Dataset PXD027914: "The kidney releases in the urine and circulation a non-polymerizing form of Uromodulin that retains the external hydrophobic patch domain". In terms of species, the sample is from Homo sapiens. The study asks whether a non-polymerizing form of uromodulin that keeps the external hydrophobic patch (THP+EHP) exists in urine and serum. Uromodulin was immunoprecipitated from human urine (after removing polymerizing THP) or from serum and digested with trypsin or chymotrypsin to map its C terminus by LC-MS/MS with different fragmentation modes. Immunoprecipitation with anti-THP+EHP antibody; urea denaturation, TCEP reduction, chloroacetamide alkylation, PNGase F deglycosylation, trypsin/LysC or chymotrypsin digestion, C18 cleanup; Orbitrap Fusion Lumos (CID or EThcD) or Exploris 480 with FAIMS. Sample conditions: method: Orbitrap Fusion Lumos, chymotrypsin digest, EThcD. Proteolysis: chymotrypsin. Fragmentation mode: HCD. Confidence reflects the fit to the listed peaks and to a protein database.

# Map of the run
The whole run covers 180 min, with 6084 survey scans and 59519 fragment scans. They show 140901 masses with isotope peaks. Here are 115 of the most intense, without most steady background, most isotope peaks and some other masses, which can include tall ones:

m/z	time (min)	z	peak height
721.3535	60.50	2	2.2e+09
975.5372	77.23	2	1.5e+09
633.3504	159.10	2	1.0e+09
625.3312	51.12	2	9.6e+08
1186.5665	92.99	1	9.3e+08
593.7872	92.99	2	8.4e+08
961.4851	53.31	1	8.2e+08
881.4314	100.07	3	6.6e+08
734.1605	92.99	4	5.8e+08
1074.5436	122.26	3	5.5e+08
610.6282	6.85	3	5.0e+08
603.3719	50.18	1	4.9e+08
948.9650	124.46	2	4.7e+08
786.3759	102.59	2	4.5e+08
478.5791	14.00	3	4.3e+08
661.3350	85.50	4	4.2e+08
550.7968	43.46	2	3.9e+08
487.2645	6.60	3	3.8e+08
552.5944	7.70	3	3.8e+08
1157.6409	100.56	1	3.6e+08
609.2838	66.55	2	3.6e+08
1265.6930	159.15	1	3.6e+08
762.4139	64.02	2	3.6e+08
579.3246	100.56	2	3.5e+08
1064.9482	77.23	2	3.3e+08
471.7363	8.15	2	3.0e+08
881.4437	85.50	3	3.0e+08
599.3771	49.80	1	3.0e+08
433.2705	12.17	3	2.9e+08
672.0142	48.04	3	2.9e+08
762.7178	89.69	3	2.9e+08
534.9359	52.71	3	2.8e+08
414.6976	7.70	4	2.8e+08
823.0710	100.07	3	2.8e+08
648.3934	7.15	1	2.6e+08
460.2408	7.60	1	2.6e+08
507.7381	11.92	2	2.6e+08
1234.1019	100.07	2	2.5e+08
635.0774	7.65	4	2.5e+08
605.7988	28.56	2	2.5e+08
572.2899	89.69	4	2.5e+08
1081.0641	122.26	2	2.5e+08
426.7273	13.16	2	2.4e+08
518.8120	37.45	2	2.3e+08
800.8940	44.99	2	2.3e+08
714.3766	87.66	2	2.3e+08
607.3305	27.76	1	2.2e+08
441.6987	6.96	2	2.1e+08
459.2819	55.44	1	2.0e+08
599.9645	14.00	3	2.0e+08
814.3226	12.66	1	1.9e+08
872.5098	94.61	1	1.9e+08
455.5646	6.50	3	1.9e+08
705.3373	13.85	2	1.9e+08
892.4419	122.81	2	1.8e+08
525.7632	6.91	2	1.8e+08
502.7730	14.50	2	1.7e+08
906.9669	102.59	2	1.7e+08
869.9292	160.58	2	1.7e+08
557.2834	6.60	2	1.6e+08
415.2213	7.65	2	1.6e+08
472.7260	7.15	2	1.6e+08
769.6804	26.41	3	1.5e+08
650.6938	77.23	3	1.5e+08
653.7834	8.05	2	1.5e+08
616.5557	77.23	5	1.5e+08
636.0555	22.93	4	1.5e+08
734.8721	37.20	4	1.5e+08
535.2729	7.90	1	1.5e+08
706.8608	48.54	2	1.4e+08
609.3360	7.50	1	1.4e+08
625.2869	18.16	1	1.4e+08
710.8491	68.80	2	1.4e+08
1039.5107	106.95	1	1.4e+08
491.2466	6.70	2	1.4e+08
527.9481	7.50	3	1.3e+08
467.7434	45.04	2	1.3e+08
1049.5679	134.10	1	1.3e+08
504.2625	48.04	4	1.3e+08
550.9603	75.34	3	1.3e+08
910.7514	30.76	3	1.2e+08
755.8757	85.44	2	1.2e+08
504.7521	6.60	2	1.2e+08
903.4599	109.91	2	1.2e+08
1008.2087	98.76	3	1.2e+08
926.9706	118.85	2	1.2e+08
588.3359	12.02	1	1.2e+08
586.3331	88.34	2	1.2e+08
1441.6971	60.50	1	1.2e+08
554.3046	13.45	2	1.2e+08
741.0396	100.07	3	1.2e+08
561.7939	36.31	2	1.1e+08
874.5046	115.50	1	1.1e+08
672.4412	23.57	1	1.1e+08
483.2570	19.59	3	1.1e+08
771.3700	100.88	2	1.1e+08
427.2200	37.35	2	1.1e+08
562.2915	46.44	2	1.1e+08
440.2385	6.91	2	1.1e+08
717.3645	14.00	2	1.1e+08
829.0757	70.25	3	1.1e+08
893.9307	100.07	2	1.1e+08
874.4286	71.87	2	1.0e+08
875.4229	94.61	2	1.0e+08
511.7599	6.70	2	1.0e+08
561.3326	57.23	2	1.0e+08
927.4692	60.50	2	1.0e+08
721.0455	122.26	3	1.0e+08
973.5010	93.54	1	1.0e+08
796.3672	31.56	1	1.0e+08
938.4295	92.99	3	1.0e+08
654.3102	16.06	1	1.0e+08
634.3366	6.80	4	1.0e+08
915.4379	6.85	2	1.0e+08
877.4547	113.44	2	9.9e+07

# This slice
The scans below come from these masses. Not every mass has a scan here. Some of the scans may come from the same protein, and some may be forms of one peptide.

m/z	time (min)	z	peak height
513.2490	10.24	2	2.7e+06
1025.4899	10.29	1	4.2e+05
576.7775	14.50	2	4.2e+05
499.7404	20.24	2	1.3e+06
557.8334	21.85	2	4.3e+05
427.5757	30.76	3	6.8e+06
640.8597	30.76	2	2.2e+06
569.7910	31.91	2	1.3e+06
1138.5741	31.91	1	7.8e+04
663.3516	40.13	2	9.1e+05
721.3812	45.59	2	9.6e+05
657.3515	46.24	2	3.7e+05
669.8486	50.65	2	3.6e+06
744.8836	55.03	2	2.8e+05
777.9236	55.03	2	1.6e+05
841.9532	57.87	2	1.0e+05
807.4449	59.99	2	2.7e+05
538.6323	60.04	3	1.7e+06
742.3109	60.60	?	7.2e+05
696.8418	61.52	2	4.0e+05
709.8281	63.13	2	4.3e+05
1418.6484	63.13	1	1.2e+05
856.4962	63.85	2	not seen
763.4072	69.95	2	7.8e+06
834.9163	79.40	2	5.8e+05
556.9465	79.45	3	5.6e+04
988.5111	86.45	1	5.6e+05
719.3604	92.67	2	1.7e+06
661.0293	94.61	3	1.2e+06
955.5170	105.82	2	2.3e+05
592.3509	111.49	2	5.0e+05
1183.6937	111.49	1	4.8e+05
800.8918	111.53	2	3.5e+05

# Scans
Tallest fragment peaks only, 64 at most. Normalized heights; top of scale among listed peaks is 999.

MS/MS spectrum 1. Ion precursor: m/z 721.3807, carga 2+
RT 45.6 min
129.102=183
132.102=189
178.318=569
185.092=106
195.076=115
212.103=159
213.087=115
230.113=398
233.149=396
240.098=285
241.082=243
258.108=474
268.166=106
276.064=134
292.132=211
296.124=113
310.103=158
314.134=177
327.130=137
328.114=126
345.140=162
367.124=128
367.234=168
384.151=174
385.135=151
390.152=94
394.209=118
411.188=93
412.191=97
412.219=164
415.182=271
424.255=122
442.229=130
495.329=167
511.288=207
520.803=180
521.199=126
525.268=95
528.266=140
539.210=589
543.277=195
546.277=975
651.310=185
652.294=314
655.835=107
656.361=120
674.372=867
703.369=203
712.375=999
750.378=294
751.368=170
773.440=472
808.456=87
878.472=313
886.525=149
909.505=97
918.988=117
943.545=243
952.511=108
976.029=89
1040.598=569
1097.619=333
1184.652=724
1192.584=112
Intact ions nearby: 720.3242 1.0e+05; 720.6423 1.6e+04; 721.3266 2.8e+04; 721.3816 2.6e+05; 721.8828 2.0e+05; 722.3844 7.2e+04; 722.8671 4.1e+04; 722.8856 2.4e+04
Match: QESGPGLVKPSETL 99%
From: Immunoglobulin heavy variable 4-59 (IGHV4-59, P01825) (or a close relative)
Annotation:
* 132.102 = y1
* 233.149 = y2
* 546.277 = y5
* 674.372 = y6
* 773.440 = y7
* 886.525 = y8
* 943.545 = y9
* 1040.598 = y10
* 520.803 = y10(2+)
* 1097.619 = y11
* 1184.652 = y12
* 258.108 = b2
* 345.140 = b3
* 655.835 = b13(2+)
* 528.266 = y5-H2O
* 656.361 = y6-H2O
* 240.098 = b2-H2O
* 241.082 = b2-NH3
* 327.130 = b3-H2O
* 328.114 = b3-NH3
* 384.151 = b4-H2O
* 385.135 = b4-NH3
* 539.210 = b6-NH3
* 651.310 = b7-H2O
* 652.294 = b7-NH3
* 750.378 = b8-H2O
* 751.368 = b8-NH3
* 878.472 = b9-H2O
* 1192.584 = b12-NH3
* 230.113 = a2
* 712.375 = precursor-H2O(2+)
* 185.092 = internal PS
* 212.103 = internal GPG
* 268.166 = internal PGL
* 296.124 = internal PSE-H2O
* 314.134 = internal PSE
* 367.234 = internal PGLV
* 415.182 = internal PSET
* 442.229 = internal KPSE
* 495.329 = internal PGLVK

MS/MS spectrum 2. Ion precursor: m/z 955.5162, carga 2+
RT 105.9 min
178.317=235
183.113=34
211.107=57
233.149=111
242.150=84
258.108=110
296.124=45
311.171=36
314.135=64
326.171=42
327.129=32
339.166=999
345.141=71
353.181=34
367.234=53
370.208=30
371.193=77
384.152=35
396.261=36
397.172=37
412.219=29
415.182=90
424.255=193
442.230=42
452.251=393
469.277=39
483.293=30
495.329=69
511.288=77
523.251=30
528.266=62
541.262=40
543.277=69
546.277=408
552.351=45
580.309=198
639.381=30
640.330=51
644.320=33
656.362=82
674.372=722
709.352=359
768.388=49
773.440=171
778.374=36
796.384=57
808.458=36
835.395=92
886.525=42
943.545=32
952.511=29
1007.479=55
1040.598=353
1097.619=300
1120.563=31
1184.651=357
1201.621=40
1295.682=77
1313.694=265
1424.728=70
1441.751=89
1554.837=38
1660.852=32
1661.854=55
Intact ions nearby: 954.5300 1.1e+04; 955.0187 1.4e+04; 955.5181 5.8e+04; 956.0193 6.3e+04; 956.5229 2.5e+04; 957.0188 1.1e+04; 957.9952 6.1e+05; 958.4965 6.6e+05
Against scan 1, this peptide measures about 468.27 Da heavier. Shared peaks include that scan's y5, y6, y7, y8, y9, y10, y11 and y12.
Match: QVQLQESGPGLVKPSETL 99%
From: Immunoglobulin heavy variable 4-59 (IGHV4-59, P01825) (or a close relative)
Annotation:
* 233.149 = y2
* 546.277 = y5
* 674.372 = y6
* 773.440 = y7
* 886.525 = y8
* 943.545 = y9
* 1040.598 = y10
* 1097.619 = y11
* 1184.651 = y12
* 1313.694 = y13
* 1441.751 = y14
* 1554.837 = y15
* 469.277 = b4
* 528.266 = y5-H2O
* 656.362 = y6-H2O
* 1295.682 = y13-H2O
* 1424.728 = y14-NH3
* 211.107 = b2-NH3
* 339.166 = b3-NH3
* 452.251 = b4-NH3
* 580.309 = b5-NH3
* 709.352 = b6-NH3
* 796.384 = b7-NH3
* 1007.479 = b10-NH3
* 1120.563 = b11-NH3
* 1660.852 = b16-NH3
* 242.150 = internal QL
* 258.108 = internal QE
* 296.124 = internal PSE-H2O
* 314.135 = internal PSE
* 327.129 = internal QES-H2O
* 345.141 = internal QES
* 353.181 = internal LQE-H2O
* 367.234 = internal PGLV
* 370.208 = internal QLQ
* 371.193 = internal LQE
* 415.182 = internal PSET
* 442.230 = internal KPSE
* 495.329 = internal PGLVK
* 1661.854 = b16-NH3 isotope

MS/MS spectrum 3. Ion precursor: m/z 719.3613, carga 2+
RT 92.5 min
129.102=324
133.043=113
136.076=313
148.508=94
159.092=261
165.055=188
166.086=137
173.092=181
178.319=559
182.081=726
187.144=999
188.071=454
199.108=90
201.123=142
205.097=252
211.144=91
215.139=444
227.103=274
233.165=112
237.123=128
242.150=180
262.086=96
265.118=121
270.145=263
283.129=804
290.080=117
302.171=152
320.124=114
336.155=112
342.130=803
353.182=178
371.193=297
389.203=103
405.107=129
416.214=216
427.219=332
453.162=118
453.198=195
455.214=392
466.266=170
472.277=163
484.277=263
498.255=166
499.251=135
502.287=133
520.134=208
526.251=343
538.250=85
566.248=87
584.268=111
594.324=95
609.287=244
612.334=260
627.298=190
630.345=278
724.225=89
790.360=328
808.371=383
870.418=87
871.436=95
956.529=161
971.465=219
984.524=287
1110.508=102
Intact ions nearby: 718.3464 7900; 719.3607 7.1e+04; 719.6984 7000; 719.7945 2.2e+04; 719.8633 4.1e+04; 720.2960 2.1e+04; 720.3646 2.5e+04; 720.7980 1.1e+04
Match: TISSLQPEDIATY 99%
From: Immunoglobulin kappa variable 1-33 (IGKV1-33, P01594)
Annotation:
* 182.081 = y1
* 283.129 = y2
* 808.371 = y7
* 215.139 = b2
* 302.171 = b3
* 389.203 = b4
* 502.287 = b5
* 630.345 = b6
* 971.465 = b9
* 265.118 = y2-H2O
* 336.155 = y3-H2O
* 790.360 = y7-H2O
* 371.193 = b4-H2O
* 484.277 = b5-H2O
* 612.334 = b6-H2O
* 187.144 = a2
* 342.130 = internal PED
* 416.214 = internal SSLQ
* 455.214 = internal PEDI
* 526.251 = internal PEDIA
* 627.298 = internal PEDIAT
* 136.076 = imm(Y)

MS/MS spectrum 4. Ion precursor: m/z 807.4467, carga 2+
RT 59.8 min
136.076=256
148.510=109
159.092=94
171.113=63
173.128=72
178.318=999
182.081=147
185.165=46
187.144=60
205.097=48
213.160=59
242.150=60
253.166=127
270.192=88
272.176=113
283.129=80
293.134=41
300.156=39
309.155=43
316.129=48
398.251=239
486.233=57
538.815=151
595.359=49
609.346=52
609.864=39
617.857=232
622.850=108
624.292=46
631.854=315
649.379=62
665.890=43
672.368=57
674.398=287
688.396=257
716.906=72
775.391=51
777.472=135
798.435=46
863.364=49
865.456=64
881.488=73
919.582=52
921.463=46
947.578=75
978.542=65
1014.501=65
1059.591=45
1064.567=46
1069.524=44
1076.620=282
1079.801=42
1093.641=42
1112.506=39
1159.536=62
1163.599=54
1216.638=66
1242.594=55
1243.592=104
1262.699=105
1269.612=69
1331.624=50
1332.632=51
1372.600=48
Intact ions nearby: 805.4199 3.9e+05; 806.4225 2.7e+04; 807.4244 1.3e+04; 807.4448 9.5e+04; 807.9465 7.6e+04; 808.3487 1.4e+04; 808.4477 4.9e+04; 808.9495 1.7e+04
Match: IRQPPGKGLEWIGY 99%
From: Immunoglobulin heavy variable 4-59 (IGHV4-59, P01825) (or a close relative)
Annotation:
* 182.081 = y1
* 1216.638 = y11
* 270.192 = b2
* 398.251 = b3
* 649.379 = b6
* 777.472 = b7
* 947.578 = b9
* 1076.620 = b10
* 538.815 = b10(2+)
* 1262.699 = b11
* 631.854 = b11(2+)
* 688.396 = b12(2+)
* 716.906 = b13(2+)
* 253.166 = b2-NH3
* 1059.591 = b10-NH3
* 622.850 = b11-H2O(2+)
* 919.582 = a9
* 798.435 = precursor-H2O(2+)
* 171.113 = internal GL
* 300.156 = internal GLE
* 316.129 = internal EW
* 486.233 = internal GLEW
* 136.076 = imm(Y)
* 159.092 = imm(W)

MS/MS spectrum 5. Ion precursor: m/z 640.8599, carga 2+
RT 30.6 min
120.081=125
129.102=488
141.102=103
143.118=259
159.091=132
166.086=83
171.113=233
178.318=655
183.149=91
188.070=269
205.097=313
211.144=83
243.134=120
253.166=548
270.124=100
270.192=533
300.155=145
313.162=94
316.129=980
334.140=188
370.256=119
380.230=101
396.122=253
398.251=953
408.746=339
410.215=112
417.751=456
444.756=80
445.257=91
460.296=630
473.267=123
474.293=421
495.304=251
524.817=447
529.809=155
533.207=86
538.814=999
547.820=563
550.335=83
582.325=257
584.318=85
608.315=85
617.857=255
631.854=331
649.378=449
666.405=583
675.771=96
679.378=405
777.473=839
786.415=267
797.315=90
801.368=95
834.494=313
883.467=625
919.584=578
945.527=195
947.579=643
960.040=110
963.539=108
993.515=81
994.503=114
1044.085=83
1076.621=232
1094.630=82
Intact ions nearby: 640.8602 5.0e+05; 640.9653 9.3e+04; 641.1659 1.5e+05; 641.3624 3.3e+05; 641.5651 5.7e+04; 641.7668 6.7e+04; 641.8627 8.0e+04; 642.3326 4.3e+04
Against scan 4, this peptide measures about 333.17 Da lighter. The peaks in common include that scan's b2, b3, b6, b7, b9, b10 and b10(2+). Shifted by that mass: that scan's y11 to 883.467 (y8 here).
Match: IRQPPGKGLEW 99%
From: Immunoglobulin heavy variable 4-59 (IGHV4-59, P01825) (or a close relative)
Annotation:
* 205.097 = y1
* 334.140 = y2
* 786.415 = y7
* 883.467 = y8
* 584.318 = y10(2+)
* 270.192 = b2
* 398.251 = b3
* 495.304 = b4
* 649.378 = b6
* 777.473 = b7
* 834.494 = b8
* 417.751 = b8(2+)
* 947.579 = b9
* 474.293 = b9(2+)
* 1076.621 = b10
* 538.814 = b10(2+)
* 316.129 = y2-H2O
* 993.515 = y9-H2O
* 994.503 = y9-NH3
* 253.166 = b2-NH3
* 408.746 = b8-H2O(2+)
* 529.809 = b10-H2O(2+)
* 370.256 = a3
* 919.584 = a9
* 631.854 = precursor-H2O(2+)
* 143.118 = internal GL-CO
* 171.113 = internal GL
* 243.134 = internal LE
* 300.155 = internal GLE
* 380.230 = internal PPGK
* 550.335 = internal PPGKGL
* 582.325 = internal PGKGLE
* 159.091 = imm(W)

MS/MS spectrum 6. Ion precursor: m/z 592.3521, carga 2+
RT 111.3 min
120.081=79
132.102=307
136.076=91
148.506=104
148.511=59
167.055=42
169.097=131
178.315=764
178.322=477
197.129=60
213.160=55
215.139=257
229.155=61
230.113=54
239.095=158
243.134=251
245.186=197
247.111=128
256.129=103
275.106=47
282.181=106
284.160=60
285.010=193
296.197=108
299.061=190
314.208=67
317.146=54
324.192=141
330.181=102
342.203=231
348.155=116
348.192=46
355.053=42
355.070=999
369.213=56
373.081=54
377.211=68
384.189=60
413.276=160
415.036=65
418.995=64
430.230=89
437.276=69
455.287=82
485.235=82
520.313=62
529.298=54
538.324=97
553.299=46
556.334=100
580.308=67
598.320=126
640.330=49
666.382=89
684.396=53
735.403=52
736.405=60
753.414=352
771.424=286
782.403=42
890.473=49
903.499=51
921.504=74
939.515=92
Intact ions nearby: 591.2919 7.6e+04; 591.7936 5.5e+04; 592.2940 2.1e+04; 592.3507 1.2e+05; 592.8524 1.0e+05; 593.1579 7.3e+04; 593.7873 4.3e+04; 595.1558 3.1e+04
Match: DILLTQSPAIL 99%
Annotation:
* 132.102 = y1
* 245.186 = y2
* 413.276 = y4
* 342.203 = b3
* 455.287 = b4
* 556.334 = b5
* 684.396 = b6
* 771.424 = b7
* 939.515 = b9
* 324.192 = b3-H2O
* 437.276 = b4-H2O
* 538.324 = b5-H2O
* 666.382 = b6-H2O
* 753.414 = b7-H2O
* 921.504 = b9-H2O
* 314.208 = a3
* 256.129 = internal SPA
* 282.181 = internal PAI
* 317.146 = internal TQS
* 369.213 = internal SPAI
* 384.189 = internal QSPA
* 430.230 = internal LTQS

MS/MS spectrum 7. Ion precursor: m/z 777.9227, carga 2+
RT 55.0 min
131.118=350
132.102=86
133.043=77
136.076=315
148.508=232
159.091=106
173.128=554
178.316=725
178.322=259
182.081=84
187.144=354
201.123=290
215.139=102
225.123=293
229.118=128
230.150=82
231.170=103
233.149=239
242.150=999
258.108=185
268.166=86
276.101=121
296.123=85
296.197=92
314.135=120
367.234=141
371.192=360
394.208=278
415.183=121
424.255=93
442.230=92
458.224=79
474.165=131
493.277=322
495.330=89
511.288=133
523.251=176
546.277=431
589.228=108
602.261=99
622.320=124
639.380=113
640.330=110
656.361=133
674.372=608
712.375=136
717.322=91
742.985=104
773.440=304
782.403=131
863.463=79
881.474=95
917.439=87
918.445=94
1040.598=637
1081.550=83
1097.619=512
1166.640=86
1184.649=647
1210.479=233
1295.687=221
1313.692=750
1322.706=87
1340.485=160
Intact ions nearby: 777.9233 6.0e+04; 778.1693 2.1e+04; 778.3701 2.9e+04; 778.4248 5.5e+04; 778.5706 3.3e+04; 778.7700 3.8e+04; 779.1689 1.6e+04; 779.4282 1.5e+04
Relative to scan 1, the neutral mass is about 113.08 Da heavier. Recurring here: scan 1's y1, y2, y5, y6, y7, y10, y11 and y12. Moved by the same mass, divided by the ion's charge: scan 1's b2 to 371.192 (b3 here), b3 to 458.224 (b4 here), b13(2+) to 712.375 (b14(2+) here).
Match: LQESGPGLVKPSETL 99%
From: Immunoglobulin heavy variable 4-59 (IGHV4-59, P01825) (or a close relative)
Annotation:
* 132.102 = y1
* 233.149 = y2
* 546.277 = y5
* 674.372 = y6
* 773.440 = y7
* 1040.598 = y10
* 1097.619 = y11
* 1184.649 = y12
* 1313.692 = y13
* 242.150 = b2
* 371.192 = b3
* 458.224 = b4
* 782.403 = b8
* 881.474 = b9
* 1322.706 = b13
* 712.375 = b14(2+)
* 215.139 = y2-H2O
* 656.361 = y6-H2O
* 1166.640 = y12-H2O
* 1295.687 = y13-H2O
* 225.123 = b2-NH3
* 863.463 = b9-H2O
* 258.108 = internal QE
* 268.166 = internal PGL
* 296.123 = internal PSE-H2O
* 314.135 = internal PSE
* 367.234 = internal PGLV
* 415.183 = internal PSET
* 442.230 = internal KPSE
* 495.330 = internal PGLVK

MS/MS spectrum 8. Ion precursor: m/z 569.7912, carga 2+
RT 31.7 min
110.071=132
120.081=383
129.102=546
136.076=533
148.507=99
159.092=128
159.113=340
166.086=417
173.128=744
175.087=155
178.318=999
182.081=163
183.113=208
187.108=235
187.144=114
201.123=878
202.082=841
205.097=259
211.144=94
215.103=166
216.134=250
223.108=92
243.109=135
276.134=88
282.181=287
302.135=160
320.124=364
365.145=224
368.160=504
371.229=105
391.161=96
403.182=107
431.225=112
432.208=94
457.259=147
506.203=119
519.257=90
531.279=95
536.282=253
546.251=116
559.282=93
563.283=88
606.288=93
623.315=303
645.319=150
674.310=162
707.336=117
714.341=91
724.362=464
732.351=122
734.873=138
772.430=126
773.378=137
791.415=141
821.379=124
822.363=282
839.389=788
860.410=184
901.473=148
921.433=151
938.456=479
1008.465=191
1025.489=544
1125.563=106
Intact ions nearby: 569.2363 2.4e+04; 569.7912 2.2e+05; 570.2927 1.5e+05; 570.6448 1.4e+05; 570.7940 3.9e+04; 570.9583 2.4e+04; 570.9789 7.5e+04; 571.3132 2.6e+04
Match: ISVDTSKNQF 99%
From: Immunoglobulin heavy variable 4-59 (IGHV4-59, P01825) (or a close relative)
Annotation:
* 166.086 = y1
* 536.282 = y4
* 623.315 = y5
* 724.362 = y6
* 839.389 = y7
* 938.456 = y8
* 1025.489 = y9
* 201.123 = b2
* 276.134 = y2-H2O
* 391.161 = y3-NH3
* 519.257 = y4-NH3
* 606.288 = y5-NH3
* 707.336 = y6-NH3
* 821.379 = y7-H2O
* 822.363 = y7-NH3
* 921.433 = y8-NH3
* 1008.465 = y9-NH3
* 183.113 = b2-H2O
* 282.181 = b3-H2O
* 173.128 = a2
* 159.113 = internal SV-CO
* 187.108 = internal SV
* 215.103 = internal VD
* 216.134 = internal SK
* 243.109 = internal NQ
* 302.135 = internal SVD
* 403.182 = internal SVDT
* 431.225 = internal TSKN
* 432.208 = internal DTSK
* 120.081 = imm(F)

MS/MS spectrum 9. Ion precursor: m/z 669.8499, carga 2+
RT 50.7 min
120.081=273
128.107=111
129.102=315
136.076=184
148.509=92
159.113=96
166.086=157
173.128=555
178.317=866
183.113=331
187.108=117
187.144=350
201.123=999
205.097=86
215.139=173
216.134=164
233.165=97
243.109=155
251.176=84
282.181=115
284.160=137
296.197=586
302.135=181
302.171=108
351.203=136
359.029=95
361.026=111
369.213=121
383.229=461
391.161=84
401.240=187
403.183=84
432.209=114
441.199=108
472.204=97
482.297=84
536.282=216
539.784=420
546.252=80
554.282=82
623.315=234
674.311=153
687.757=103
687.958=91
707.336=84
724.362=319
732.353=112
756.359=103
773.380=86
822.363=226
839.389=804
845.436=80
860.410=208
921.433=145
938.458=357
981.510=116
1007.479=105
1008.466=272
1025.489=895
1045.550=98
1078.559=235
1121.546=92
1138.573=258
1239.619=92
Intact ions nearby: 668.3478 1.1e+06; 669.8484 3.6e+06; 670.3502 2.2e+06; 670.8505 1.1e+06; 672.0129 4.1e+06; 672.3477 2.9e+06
Compared with scan 8, the neutral mass is about 200.12 Da heavier. Shared peaks include that scan's y1, y4, y5, y6, y7, y8 and y9. Moved by the same mass: that scan's b2 to 401.240 (b4 here).
Match: VTISVDTSKNQF 99%
From: Immunoglobulin heavy variable 4-59 (IGHV4-59, P01825) (or a close relative)
Annotation:
* 166.086 = y1
* 536.282 = y4
* 623.315 = y5
* 724.362 = y6
* 839.389 = y7
* 938.458 = y8
* 1025.489 = y9
* 1138.573 = y10
* 1239.619 = y11
* 201.123 = b2
* 401.240 = b4
* 1045.550 = b10
* 391.161 = y3-NH3
* 707.336 = y6-NH3
* 822.363 = y7-NH3
* 921.433 = y8-NH3
* 1007.479 = y9-H2O
* 1008.466 = y9-NH3
* 1121.546 = y10-NH3
* 183.113 = b2-H2O
* 296.197 = b3-H2O
* 383.229 = b4-H2O
* 482.297 = b5-H2O
* 173.128 = a2
* 159.113 = internal SV-CO
* 187.108 = internal SV
* 187.144 = internal TI-CO
* 215.139 = internal TI
* 216.134 = internal SK
* 243.109 = internal NQ
* 284.160 = internal TIS-H2O
* 302.135 = internal SVD
* 302.171 = internal TIS
* 403.183 = internal SVDT
* 432.209 = internal DTSK
* 120.081 = imm(F)

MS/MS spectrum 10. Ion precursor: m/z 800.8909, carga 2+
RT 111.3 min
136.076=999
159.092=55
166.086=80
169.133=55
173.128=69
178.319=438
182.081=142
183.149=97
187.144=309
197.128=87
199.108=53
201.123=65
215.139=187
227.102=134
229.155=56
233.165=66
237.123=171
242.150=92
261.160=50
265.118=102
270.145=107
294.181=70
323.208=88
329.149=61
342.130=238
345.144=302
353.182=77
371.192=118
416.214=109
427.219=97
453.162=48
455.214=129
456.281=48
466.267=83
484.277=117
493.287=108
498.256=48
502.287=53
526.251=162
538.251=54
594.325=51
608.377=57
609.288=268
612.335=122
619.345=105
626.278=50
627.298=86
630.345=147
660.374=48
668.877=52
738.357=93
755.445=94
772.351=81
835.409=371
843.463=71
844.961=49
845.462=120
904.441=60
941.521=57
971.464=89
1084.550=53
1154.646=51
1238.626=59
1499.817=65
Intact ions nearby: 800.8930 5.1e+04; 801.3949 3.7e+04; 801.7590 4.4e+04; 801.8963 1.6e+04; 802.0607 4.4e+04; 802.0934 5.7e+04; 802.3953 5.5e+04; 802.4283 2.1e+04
Compared with scan 3, the neutral mass is about 163.06 Da heavier. The peaks in common include scan 3's b2, b5, b6, b9 and y1.
Match: TISSLQPEDIATYY 99%
From: Immunoglobulin kappa variable 1-33 (IGKV1-33, P01594)
Annotation:
* 182.081 = y1
* 345.144 = y2
* 215.139 = b2
* 502.287 = b5
* 630.345 = b6
* 971.464 = b9
* 1084.550 = b10
* 197.128 = b2-H2O
* 371.192 = b4-H2O
* 484.277 = b5-H2O
* 612.335 = b6-H2O
* 1238.626 = b12-H2O
* 187.144 = a2
* 342.130 = internal PED
* 416.214 = internal SSLQ
* 455.214 = internal PEDI
* 526.251 = internal PEDIA
* 627.298 = internal PEDIAT
* 136.076 = imm(Y)

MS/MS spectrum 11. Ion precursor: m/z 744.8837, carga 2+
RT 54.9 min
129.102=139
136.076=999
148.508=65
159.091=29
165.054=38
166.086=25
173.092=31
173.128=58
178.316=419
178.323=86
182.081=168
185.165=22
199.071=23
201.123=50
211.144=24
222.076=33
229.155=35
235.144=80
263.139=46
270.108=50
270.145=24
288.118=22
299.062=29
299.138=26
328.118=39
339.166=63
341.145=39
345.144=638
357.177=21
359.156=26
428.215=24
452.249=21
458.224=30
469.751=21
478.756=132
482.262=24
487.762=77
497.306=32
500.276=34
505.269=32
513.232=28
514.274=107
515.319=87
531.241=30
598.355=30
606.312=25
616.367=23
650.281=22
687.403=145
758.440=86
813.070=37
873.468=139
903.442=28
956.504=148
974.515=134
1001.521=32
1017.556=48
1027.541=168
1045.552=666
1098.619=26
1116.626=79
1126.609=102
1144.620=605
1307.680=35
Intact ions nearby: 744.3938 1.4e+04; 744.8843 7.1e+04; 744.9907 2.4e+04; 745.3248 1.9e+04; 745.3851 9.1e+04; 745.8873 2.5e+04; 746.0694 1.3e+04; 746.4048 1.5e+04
Match: KLSSVTAADTAVYY 99%
From: Immunoglobulin heavy variable 4-59 (IGHV4-59, P01825) (or a close relative)
Annotation:
* 182.081 = y1
* 345.144 = y2
* 515.319 = b5
* 616.367 = b6
* 687.403 = b7
* 758.440 = b8
* 873.468 = b9
* 974.515 = b10
* 487.762 = b10(2+)
* 1045.552 = b11
* 1144.620 = b12
* 1307.680 = b13
* 497.306 = b5-H2O
* 598.355 = b6-H2O
* 956.504 = b10-H2O
* 478.756 = b10-H2O(2+)
* 1027.541 = b11-H2O
* 514.274 = b11-H2O(2+)
* 1126.609 = b12-H2O
* 1017.556 = a11
* 1116.626 = a12
* 173.092 = internal TA
* 173.128 = internal LS-CO
* 201.123 = internal LS
* 235.144 = internal VY-CO
* 263.139 = internal VY
* 270.108 = internal ADT-H2O
* 288.118 = internal ADT
* 359.156 = internal TAAD
* 136.076 = imm(Y)

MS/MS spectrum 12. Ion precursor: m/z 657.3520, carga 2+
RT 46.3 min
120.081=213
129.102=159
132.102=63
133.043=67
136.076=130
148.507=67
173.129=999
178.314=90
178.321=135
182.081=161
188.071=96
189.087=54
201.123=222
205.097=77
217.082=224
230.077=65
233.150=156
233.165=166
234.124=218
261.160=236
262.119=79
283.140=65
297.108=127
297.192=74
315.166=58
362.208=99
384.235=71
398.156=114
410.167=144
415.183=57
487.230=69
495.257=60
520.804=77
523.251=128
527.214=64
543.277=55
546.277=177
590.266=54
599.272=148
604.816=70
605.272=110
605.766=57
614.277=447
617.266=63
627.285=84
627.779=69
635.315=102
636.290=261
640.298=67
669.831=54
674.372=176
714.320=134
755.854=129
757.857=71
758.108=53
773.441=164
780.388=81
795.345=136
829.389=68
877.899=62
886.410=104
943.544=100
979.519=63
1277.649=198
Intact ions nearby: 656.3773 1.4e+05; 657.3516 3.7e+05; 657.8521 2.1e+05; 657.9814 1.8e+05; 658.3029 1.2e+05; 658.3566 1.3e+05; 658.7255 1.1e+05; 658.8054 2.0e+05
Relative to scan 1, this peptide measures about 128.06 Da lighter. Shared peaks include scan 1's y1, y2, y5, y6, y7, y9 and y10(2+). Moved by the same mass: that scan's b3 to 217.082 (b2 here).
Match: ESGPGLVKPSETL 99%
From: Immunoglobulin heavy variable 4-59 (IGHV4-59, P01825) (or a close relative)
Annotation:
* 132.102 = y1
* 233.150 = y2
* 546.277 = y5
* 674.372 = y6
* 773.441 = y7
* 943.544 = y9
* 520.804 = y10(2+)
* 217.082 = b2
* 410.167 = b5-H2O
* 523.251 = b6-H2O
* 189.087 = a2

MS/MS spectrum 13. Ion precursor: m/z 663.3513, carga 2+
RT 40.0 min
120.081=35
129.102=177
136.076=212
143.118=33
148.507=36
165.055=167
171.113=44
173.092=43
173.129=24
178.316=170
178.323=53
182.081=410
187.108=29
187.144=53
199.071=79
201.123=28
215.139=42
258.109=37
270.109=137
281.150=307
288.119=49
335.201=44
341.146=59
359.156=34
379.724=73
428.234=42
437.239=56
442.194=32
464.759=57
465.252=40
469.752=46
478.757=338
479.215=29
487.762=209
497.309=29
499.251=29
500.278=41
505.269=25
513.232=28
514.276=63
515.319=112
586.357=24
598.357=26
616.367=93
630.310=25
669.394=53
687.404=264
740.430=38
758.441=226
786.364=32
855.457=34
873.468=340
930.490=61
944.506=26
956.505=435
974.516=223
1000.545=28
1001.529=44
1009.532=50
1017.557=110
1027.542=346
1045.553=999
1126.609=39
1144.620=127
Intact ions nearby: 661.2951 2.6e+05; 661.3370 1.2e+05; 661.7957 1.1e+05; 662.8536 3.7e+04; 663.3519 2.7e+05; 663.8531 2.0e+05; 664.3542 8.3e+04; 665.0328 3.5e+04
Relative to scan 11, this peptide measures about 163.06 Da lighter. Shared peaks include scan 11's b7, b8, b9, b10, b10(2+), b11, b12 and y1.
Match: KLSSVTAADTAVY 99%
From: Immunoglobulin heavy variable 4-59 (IGHV4-59, P01825) (or a close relative)
Annotation:
* 182.081 = y1
* 281.150 = y2
* 515.319 = b5
* 616.367 = b6
* 687.404 = b7
* 758.441 = b8
* 379.724 = b8(2+)
* 873.468 = b9
* 437.239 = b9(2+)
* 974.516 = b10
* 487.762 = b10(2+)
* 1045.553 = b11
* 1144.620 = b12
* 497.309 = b5-H2O
* 598.357 = b6-H2O
* 669.394 = b7-H2O
* 335.201 = b7-H2O(2+)
* 740.430 = b8-H2O
* 855.457 = b9-H2O
* 428.234 = b9-H2O(2+)
* 956.505 = b10-H2O
* 478.757 = b10-H2O(2+)
* 1027.542 = b11-H2O
* 514.276 = b11-H2O(2+)
* 1126.609 = b12-H2O
* 1017.557 = a11
* 143.118 = internal AV-CO
* 171.113 = internal AV
* 173.092 = internal TA
* 173.129 = internal LS-CO
* 187.108 = internal SV
* 201.123 = internal LS
* 258.109 = internal AAD
* 270.109 = internal ADT-H2O
* 288.119 = internal ADT
* 359.156 = internal TAAD
* 136.076 = imm(Y)

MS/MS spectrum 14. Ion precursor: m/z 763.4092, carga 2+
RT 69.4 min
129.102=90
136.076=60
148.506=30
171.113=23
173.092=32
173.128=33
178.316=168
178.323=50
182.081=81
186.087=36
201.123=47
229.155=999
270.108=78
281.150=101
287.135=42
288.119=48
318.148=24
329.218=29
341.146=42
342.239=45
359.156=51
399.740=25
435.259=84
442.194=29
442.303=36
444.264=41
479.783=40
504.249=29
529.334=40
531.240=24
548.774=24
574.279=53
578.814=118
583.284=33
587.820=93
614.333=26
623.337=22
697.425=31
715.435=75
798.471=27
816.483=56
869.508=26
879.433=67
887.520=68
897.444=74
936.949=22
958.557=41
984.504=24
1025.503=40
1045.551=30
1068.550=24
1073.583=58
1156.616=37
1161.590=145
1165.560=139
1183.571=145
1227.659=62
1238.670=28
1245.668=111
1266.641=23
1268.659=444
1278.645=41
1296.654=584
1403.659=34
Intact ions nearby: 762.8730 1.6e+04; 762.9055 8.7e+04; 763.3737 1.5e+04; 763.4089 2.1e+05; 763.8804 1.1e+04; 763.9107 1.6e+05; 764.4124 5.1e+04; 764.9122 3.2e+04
Relative to scan 13, the neutral mass is about 200.12 Da heavier. Recurring here: that scan's y1 and y2. Shifted by that mass, divided by the ion's charge: that scan's b5 to 715.435 (b7 here), b6 to 816.483 (b8 here), b7 to 887.520 (b9 here), b8 to 958.557 (b10 here), b8(2+) to 479.783 (b10(2+) here).
Match: SLKLSSVTAADTAVY 99%
From: Immunoglobulin heavy variable 4-59 (IGHV4-59, P01825) (or a close relative)
Annotation:
* 182.081 = y1
* 281.150 = y2
* 201.123 = b2
* 329.218 = b3
* 442.303 = b4
* 529.334 = b5
* 715.435 = b7
* 816.483 = b8
* 887.520 = b9
* 444.264 = b9(2+)
* 958.557 = b10
* 479.783 = b10(2+)
* 1073.583 = b11
* 587.820 = b12(2+)
* 1245.668 = b13
* 623.337 = b13(2+)
* 697.425 = b7-H2O
* 798.471 = b8-H2O
* 399.740 = b8-H2O(2+)
* 869.508 = b9-H2O
* 435.259 = b9-H2O(2+)
* 1156.616 = b12-H2O
* 578.814 = b12-H2O(2+)
* 1227.659 = b13-H2O
* 614.333 = b13-H2O(2+)
* 173.128 = a2
* 270.108 = internal ADT-H2O
* 288.119 = internal ADT
* 359.156 = internal TAAD
* 136.076 = imm(Y)

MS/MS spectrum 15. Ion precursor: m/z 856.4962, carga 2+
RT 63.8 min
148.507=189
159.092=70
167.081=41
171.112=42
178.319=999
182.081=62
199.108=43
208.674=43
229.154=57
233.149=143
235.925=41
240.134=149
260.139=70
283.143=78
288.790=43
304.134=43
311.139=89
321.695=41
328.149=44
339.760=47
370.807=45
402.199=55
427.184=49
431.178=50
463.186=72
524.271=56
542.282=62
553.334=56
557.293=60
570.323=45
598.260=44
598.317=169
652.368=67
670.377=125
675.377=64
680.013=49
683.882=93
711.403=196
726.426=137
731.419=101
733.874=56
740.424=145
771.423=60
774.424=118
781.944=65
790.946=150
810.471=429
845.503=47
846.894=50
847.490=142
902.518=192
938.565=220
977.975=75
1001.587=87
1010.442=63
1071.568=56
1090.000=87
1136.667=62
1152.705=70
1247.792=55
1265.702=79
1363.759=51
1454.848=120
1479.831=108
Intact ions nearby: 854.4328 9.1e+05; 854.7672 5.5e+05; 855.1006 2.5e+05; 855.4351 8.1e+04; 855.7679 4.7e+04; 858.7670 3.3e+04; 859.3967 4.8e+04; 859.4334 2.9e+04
Match: KESGPVLVKPTETLTL 99%
From: Immunoglobulin heavy variable 2-26 (IGHV2-26, A0A0B4J1V2)
Annotation:
* 233.149 = y2
* 774.424 = y7
* 902.518 = y8
* 1001.587 = y9
* 1454.848 = y14
* 402.199 = b4
* 598.317 = b6
* 711.403 = b7
* 810.471 = b8
* 938.565 = b9
* 1136.667 = b11
* 1265.702 = b12
* 683.882 = b13(2+)
* 1479.831 = b14
* 740.424 = b14(2+)
* 790.946 = b15(2+)
* 240.134 = b2-H2O
* 328.149 = b3-NH3
* 731.419 = b14-H2O(2+)
* 781.944 = b15-H2O(2+)
* 570.323 = a6
* 847.490 = precursor-H2O(2+)
* 171.112 = internal PT-CO
* 199.108 = internal PT
* 542.282 = internal PTETL

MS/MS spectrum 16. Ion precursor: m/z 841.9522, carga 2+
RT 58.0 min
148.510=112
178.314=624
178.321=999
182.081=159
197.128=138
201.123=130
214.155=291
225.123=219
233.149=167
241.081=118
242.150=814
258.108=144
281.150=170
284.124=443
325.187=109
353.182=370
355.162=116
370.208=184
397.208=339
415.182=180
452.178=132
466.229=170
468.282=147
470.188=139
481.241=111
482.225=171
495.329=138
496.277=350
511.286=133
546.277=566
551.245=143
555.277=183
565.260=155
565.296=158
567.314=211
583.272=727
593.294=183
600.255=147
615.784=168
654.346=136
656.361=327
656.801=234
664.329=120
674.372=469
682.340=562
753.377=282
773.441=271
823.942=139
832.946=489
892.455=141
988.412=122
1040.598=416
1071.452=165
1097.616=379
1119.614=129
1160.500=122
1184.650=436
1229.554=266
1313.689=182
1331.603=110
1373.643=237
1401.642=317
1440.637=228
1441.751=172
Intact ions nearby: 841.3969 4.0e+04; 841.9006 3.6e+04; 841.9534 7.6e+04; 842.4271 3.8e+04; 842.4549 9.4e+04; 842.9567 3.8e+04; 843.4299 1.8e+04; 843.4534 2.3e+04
Compared with scan 7, the neutral mass is about 128.06 Da heavier. The peaks in common include that scan's y2, y5, y6, y7, y10, y11, y12 and y13. Shifted by that mass: scan 7's b2 to 370.208 (b3 here).
Match: QLQESGPGLVKPSETL 99%
From: Immunoglobulin heavy variable 4-59 (IGHV4-59, P01825) (or a close relative)
Annotation:
* 233.149 = y2
* 546.277 = y5
* 674.372 = y6
* 773.441 = y7
* 1040.598 = y10
* 1097.616 = y11
* 1184.650 = y12
* 1313.689 = y13
* 1441.751 = y14
* 242.150 = b2
* 370.208 = b3
* 656.361 = y6-H2O
* 225.123 = b2-NH3
* 353.182 = b3-NH3
* 481.241 = b4-H2O
* 482.225 = b4-NH3
* 892.455 = b9-H2O
* 1119.614 = b11-H2O
* 214.155 = a2
* 832.946 = precursor-H2O(2+)
* 325.187 = internal GPGL
* 415.182 = internal PSET
* 495.329 = internal PGLVK

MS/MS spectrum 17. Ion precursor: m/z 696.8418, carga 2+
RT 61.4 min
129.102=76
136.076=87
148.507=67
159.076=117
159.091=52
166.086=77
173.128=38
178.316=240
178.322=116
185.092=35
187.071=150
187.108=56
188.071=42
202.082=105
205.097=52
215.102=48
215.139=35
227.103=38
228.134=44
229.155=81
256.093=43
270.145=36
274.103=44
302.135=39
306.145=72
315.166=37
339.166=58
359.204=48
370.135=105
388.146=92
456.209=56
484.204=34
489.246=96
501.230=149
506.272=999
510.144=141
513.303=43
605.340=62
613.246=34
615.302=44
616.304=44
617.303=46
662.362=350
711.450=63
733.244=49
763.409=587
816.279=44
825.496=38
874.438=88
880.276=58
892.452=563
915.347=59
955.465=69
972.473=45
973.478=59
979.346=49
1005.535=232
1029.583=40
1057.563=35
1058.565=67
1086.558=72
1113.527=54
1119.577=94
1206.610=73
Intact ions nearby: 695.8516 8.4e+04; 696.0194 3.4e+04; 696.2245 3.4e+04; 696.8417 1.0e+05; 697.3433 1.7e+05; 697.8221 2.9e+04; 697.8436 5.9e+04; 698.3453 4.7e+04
Match: DASNLETGVPSRF 99%
From: Immunoglobulin kappa variable 1-33 (IGKV1-33, P01594)
Annotation:
* 166.086 = y1
* 506.272 = y4
* 605.340 = y5
* 662.362 = y6
* 763.409 = y7
* 892.452 = y8
* 1005.535 = y9
* 1119.577 = y10
* 1206.610 = y11
* 187.071 = b2
* 274.103 = b3
* 388.146 = b4
* 501.230 = b5
* 489.246 = y4-NH3
* 874.438 = y8-H2O
* 256.093 = b3-H2O
* 370.135 = b4-H2O
* 484.204 = b5-NH3
* 613.246 = b6-NH3
* 159.076 = a2
* 185.092 = internal PS
* 202.082 = internal SN
* 228.134 = internal NL
* 315.166 = internal SNL

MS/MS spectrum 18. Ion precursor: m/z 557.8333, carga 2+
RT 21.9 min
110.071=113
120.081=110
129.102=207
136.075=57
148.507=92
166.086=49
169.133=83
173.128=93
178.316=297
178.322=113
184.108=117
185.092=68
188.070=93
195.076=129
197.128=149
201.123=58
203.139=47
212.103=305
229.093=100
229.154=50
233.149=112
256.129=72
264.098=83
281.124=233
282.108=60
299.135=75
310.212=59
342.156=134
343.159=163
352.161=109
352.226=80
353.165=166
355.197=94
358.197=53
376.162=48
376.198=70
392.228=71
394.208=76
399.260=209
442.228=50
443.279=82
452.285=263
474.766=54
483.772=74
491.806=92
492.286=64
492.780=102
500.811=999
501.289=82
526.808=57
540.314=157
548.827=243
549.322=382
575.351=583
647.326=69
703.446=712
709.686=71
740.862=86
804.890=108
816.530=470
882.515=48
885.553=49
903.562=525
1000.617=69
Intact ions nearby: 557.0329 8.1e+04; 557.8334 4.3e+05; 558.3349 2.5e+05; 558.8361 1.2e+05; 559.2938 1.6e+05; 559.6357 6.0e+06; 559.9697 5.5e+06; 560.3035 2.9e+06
Match: NPSLKSRVTI 98%
From: Immunoglobulin heavy variable 4-59 (IGHV4-59, P01825) (or a close relative)
Annotation:
* 233.149 = y2
* 575.351 = y5
* 703.446 = y6
* 352.226 = y6(2+)
* 816.530 = y7
* 903.562 = y8
* 452.285 = y8(2+)
* 1000.617 = y9
* 500.811 = y9(2+)
* 212.103 = b2
* 299.135 = b3
* 540.314 = b5
* 392.228 = b7(2+)
* 882.515 = b8
* 492.286 = b9(2+)
* 885.553 = y8-H2O
* 443.279 = y8-H2O(2+)
* 491.806 = y9-H2O(2+)
* 195.076 = b2-NH3
* 281.124 = b3-H2O
* 282.108 = b3-NH3
* 394.208 = b4-H2O
* 483.772 = b9-NH3(2+)
* 184.108 = a2
* 548.827 = precursor-H2O(2+)
* 549.322 = precursor-NH3(2+)
* 173.128 = internal SL-CO
* 185.092 = internal PS
* 201.123 = internal SL

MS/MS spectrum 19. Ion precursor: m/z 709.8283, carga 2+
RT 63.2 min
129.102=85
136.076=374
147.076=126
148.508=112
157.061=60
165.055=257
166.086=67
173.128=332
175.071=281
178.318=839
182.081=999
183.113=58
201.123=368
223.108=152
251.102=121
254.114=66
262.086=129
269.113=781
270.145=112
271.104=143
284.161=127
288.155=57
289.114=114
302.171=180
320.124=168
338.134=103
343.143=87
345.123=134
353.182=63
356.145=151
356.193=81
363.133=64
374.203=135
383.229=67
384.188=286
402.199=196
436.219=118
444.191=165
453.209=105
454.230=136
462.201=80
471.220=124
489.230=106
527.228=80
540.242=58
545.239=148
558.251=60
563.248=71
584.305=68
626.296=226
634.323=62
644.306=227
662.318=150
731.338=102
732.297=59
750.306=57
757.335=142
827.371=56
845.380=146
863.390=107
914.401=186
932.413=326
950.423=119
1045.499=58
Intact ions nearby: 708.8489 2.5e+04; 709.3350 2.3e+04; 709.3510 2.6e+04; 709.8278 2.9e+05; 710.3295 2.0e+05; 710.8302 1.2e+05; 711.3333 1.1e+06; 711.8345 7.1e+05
Match: SLTC(+57.02)TVSGGSISSY 99%
From: Immunoglobulin heavy variable 4-59 (IGHV4-59, P01825)
Annotation:
* 182.081 = y1
* 269.113 = y2
* 356.145 = y3
* 757.335 = y8
* 201.123 = b2
* 302.171 = b3
* 462.201 = b4
* 563.248 = b5
* 662.318 = b6
* 863.390 = b9
* 950.423 = b10
* 251.102 = y2-H2O
* 338.134 = y3-H2O
* 183.113 = b2-H2O
* 284.161 = b3-H2O
* 444.191 = b4-H2O
* 545.239 = b5-H2O
* 644.306 = b6-H2O
* 731.338 = b7-H2O
* 845.380 = b9-H2O
* 932.413 = b10-H2O
* 1045.499 = b11-H2O
* 173.128 = a2
* 634.323 = a6
* 147.076 = internal SS-CO
* 157.061 = internal SS-H2O
* 175.071 = internal SS
* 262.086 = internal TC(+57.02)
* 270.145 = internal TVS-H2O
* 288.155 = internal TVS
* 289.114 = internal SGGS
* 345.123 = internal TC(+57.02)T-H2O
* 363.133 = internal TC(+57.02)T
* 136.076 = imm(Y)

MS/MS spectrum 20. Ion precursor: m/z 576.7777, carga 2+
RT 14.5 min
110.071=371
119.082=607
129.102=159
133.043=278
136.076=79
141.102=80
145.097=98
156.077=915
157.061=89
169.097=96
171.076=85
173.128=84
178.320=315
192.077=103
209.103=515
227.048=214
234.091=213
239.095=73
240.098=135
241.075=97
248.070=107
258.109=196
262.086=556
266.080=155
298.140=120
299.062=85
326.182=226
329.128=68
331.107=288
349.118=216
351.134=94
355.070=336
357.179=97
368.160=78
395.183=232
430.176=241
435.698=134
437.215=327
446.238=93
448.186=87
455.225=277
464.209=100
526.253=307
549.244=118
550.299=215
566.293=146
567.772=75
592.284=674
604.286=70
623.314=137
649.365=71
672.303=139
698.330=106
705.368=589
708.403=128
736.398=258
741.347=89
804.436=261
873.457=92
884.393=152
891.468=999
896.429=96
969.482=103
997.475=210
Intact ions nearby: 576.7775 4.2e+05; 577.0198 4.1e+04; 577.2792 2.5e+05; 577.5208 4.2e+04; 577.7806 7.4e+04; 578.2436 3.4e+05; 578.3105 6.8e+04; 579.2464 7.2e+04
Match: TC(+57.02)SVLHEGLH 99%
Annotation:
* 156.077 = y1
* 326.182 = y3
* 455.225 = y4
* 592.284 = y5
* 705.368 = y6
* 804.436 = y7
* 891.468 = y8
* 446.238 = y8(2+)
* 526.253 = y9(2+)
* 262.086 = b2
* 349.118 = b3
* 448.186 = b4
* 698.330 = b6
* 884.393 = b8
* 997.475 = b9
* 437.215 = y4-H2O
* 873.457 = y8-H2O
* 331.107 = b3-H2O
* 430.176 = b4-H2O
* 234.091 = a2
* 969.482 = a9
* 567.772 = precursor-H2O(2+)
* 248.070 = internal C(+57.02)S
* 110.071 = imm(H)
* 133.043 = imm(C(cam))

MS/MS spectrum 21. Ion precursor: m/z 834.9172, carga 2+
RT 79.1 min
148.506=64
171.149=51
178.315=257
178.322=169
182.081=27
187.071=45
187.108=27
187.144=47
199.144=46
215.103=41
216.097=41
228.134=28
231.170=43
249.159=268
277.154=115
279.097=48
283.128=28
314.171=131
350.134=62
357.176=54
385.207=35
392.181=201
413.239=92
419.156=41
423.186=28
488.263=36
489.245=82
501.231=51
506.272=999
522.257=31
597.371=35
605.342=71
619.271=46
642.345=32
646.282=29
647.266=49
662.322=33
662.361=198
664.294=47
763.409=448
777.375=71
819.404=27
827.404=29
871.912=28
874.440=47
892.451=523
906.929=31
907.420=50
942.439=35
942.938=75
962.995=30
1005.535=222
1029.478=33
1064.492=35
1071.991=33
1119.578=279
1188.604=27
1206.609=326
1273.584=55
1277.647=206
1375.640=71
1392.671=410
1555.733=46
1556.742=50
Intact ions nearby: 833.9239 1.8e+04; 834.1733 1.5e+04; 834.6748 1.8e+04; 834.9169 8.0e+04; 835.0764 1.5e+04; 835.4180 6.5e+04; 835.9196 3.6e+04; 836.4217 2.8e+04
Against scan 17, the neutral mass is about 276.15 Da heavier. Shared peaks include that scan's y4, y5, y6, y7, y8, y9, y10 and y11. Moved by the same mass: scan 17's b4 to 664.294 (b6 here), b5 to 777.375 (b7 here).
Match: IYDASNLETGVPSRF 99%
From: Immunoglobulin kappa variable 1-33 (IGKV1-33, P01594)
Annotation:
* 506.272 = y4
* 605.342 = y5
* 662.361 = y6
* 763.409 = y7
* 892.451 = y8
* 1005.535 = y9
* 1119.578 = y10
* 1206.609 = y11
* 1277.647 = y12
* 1392.671 = y13
* 1555.733 = y14
* 277.154 = b2
* 392.181 = b3
* 664.294 = b6
* 777.375 = b7
* 1064.492 = b10
* 488.263 = y4-H2O
* 489.245 = y4-NH3
* 874.440 = y8-H2O
* 1188.604 = y11-H2O
* 1375.640 = y13-NH3
* 646.282 = b6-H2O
* 647.266 = b6-NH3
* 249.159 = a2
* 187.071 = internal DA
* 228.134 = internal NL
* 279.097 = internal YD
* 350.134 = internal YDA
* 357.176 = internal NLE
* 1556.742 = y14 isotope

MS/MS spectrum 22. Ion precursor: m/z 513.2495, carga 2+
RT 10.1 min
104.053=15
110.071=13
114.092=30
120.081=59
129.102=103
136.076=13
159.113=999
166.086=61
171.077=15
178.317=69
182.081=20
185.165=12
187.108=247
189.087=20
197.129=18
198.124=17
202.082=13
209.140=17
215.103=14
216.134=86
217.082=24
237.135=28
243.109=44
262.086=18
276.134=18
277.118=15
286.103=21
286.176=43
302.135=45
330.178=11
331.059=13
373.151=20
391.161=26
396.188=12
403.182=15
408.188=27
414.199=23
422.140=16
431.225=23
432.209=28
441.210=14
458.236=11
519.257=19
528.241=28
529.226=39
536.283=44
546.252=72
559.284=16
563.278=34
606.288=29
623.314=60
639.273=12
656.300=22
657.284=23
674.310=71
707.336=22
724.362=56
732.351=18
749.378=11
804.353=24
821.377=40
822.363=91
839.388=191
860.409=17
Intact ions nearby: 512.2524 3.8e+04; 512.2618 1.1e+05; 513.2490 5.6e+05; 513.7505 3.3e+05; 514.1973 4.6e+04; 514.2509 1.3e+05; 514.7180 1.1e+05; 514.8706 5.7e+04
Compared with scan 8, this peptide measures about 113.08 Da lighter. The peaks in common include scan 8's y1, y4, y5, y6 and y7.
Match: SVDTSKNQF 99%
From: Immunoglobulin heavy variable 4-59 (IGHV4-59, P01825) (or a close relative)
Annotation:
* 166.086 = y1
* 408.188 = y3
* 536.283 = y4
* 623.314 = y5
* 724.362 = y6
* 839.388 = y7
* 187.108 = b2
* 302.135 = b3
* 403.182 = b4
* 732.351 = b7
* 860.409 = b8
* 276.134 = y2-H2O
* 277.118 = y2-NH3
* 391.161 = y3-NH3
* 519.257 = y4-NH3
* 606.288 = y5-NH3
* 707.336 = y6-NH3
* 821.377 = y7-H2O
* 822.363 = y7-NH3
* 159.113 = a2
* 171.077 = internal TS-H2O
* 189.087 = internal TS
* 198.124 = internal SK-H2O
* 215.103 = internal VD
* 216.134 = internal SK
* 217.082 = internal DT
* 243.109 = internal NQ
* 330.178 = internal SKN
* 431.225 = internal TSKN
* 432.209 = internal DTSK
* 458.236 = internal SKNQ
* 120.081 = imm(F)

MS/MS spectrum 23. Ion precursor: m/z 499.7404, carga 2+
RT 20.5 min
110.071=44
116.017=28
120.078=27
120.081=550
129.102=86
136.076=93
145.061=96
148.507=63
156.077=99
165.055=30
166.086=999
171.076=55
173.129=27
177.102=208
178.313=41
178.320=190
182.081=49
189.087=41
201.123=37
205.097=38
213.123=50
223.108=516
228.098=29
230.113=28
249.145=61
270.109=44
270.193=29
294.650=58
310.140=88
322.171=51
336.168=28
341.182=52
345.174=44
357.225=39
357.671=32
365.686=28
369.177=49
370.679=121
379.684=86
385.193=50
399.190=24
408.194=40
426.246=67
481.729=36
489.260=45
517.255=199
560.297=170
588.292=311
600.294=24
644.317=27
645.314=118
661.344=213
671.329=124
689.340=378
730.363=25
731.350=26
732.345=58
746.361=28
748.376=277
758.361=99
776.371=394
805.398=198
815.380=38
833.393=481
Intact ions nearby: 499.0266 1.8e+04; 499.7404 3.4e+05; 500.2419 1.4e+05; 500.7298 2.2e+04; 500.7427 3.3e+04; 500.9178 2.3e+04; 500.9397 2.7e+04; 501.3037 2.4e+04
Match: RLSC(+57.02)TASGF 55% or RLSC(+57.02)ATSGF 35%
From: Immunoglobulin heavy variable 3-49 (IGHV3-49, A0A0A0MS15), if the peptide is right
Annotation (top candidate):
* 166.086 = y1
* 223.108 = y2
* 310.140 = y3
* 270.193 = b2
* 357.225 = b3
* 517.255 = b4
* 689.340 = b6
* 345.174 = b6(2+)
* 776.371 = b7
* 833.393 = b8
* 205.097 = y2-H2O
* 600.294 = b5-H2O
* 671.329 = b6-H2O
* 336.168 = b6-H2O(2+)
* 758.361 = b7-H2O
* 379.684 = b7-H2O(2+)
* 815.380 = b8-H2O
* 408.194 = b8-H2O(2+)
* 489.260 = a4
* 661.344 = a6
* 748.376 = a7
* 805.398 = a8
* 145.061 = internal SG
* 173.129 = internal LS-CO
* 201.123 = internal LS
* 120.081 = imm(F)

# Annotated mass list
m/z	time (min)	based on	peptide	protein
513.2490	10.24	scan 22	SVDTSKNQF	IGHV4-59 (or a close relative)
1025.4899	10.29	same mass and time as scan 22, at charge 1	SVDTSKNQF	IGHV4-59 (or a close relative)
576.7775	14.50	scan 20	TC(+57.02)SVLHEGLH	-
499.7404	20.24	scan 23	RLSC(+57.02)TASGF (uncertain)	IGHV3-49, if the peptide is right
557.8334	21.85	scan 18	NPSLKSRVTI	IGHV4-59 (or a close relative)
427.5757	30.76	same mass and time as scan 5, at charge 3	IRQPPGKGLEW	IGHV4-59 (or a close relative)
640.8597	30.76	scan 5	IRQPPGKGLEW	IGHV4-59 (or a close relative)
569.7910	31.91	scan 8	ISVDTSKNQF	IGHV4-59 (or a close relative)
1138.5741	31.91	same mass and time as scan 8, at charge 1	ISVDTSKNQF	IGHV4-59 (or a close relative)
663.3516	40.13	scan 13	KLSSVTAADTAVY	IGHV4-59 (or a close relative)
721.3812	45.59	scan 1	QESGPGLVKPSETL	IGHV4-59 (or a close relative)
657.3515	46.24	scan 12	ESGPGLVKPSETL	IGHV4-59 (or a close relative)
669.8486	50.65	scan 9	VTISVDTSKNQF	IGHV4-59 (or a close relative)
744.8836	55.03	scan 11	KLSSVTAADTAVYY	IGHV4-59 (or a close relative)
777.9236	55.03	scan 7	LQESGPGLVKPSETL	IGHV4-59 (or a close relative)
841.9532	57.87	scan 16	QLQESGPGLVKPSETL	IGHV4-59 (or a close relative)
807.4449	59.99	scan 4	IRQPPGKGLEWIGY	IGHV4-59 (or a close relative)
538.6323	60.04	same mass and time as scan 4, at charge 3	IRQPPGKGLEWIGY	IGHV4-59 (or a close relative)
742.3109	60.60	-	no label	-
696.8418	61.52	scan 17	DASNLETGVPSRF	IGKV1-33
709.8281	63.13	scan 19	SLTC(+57.02)TVSGGSISSY	IGHV4-59
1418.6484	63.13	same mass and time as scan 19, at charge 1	SLTC(+57.02)TVSGGSISSY	IGHV4-59
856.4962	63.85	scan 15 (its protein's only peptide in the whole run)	KESGPVLVKPTETLTL	IGHV2-26 (rests on one peptide)
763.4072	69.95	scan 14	SLKLSSVTAADTAVY	IGHV4-59 (or a close relative)
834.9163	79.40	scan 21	IYDASNLETGVPSRF	IGKV1-33
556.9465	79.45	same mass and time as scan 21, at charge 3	IYDASNLETGVPSRF	IGKV1-33
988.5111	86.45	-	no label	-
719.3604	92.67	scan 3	TISSLQPEDIATY	IGKV1-33
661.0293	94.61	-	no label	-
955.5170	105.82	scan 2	QVQLQESGPGLVKPSETL	IGHV4-59 (or a close relative)
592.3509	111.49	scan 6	DILLTQSPAIL	-
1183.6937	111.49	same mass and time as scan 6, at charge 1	DILLTQSPAIL	-
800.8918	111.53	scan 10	TISSLQPEDIATYY	IGKV1-33

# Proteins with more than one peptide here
- Scans 1, 2, 4, 5, 7, 8, 9, 11, 12, 13, 14, 16, 18, 19 and 22: 15 peptides of Immunoglobulin heavy variable 4-59 (IGHV4-59, P01825). These scans cover residues 20-51, 56-69 and 79-113 of its 116 residues. 14 of the peptides could also come from a close relative.
- Scans 3, 10, 17 and 21: 4 peptides of Immunoglobulin kappa variable 1-33 (IGKV1-33, P01594). These scans cover residues 70-84 and 96-109 of its 117 residues.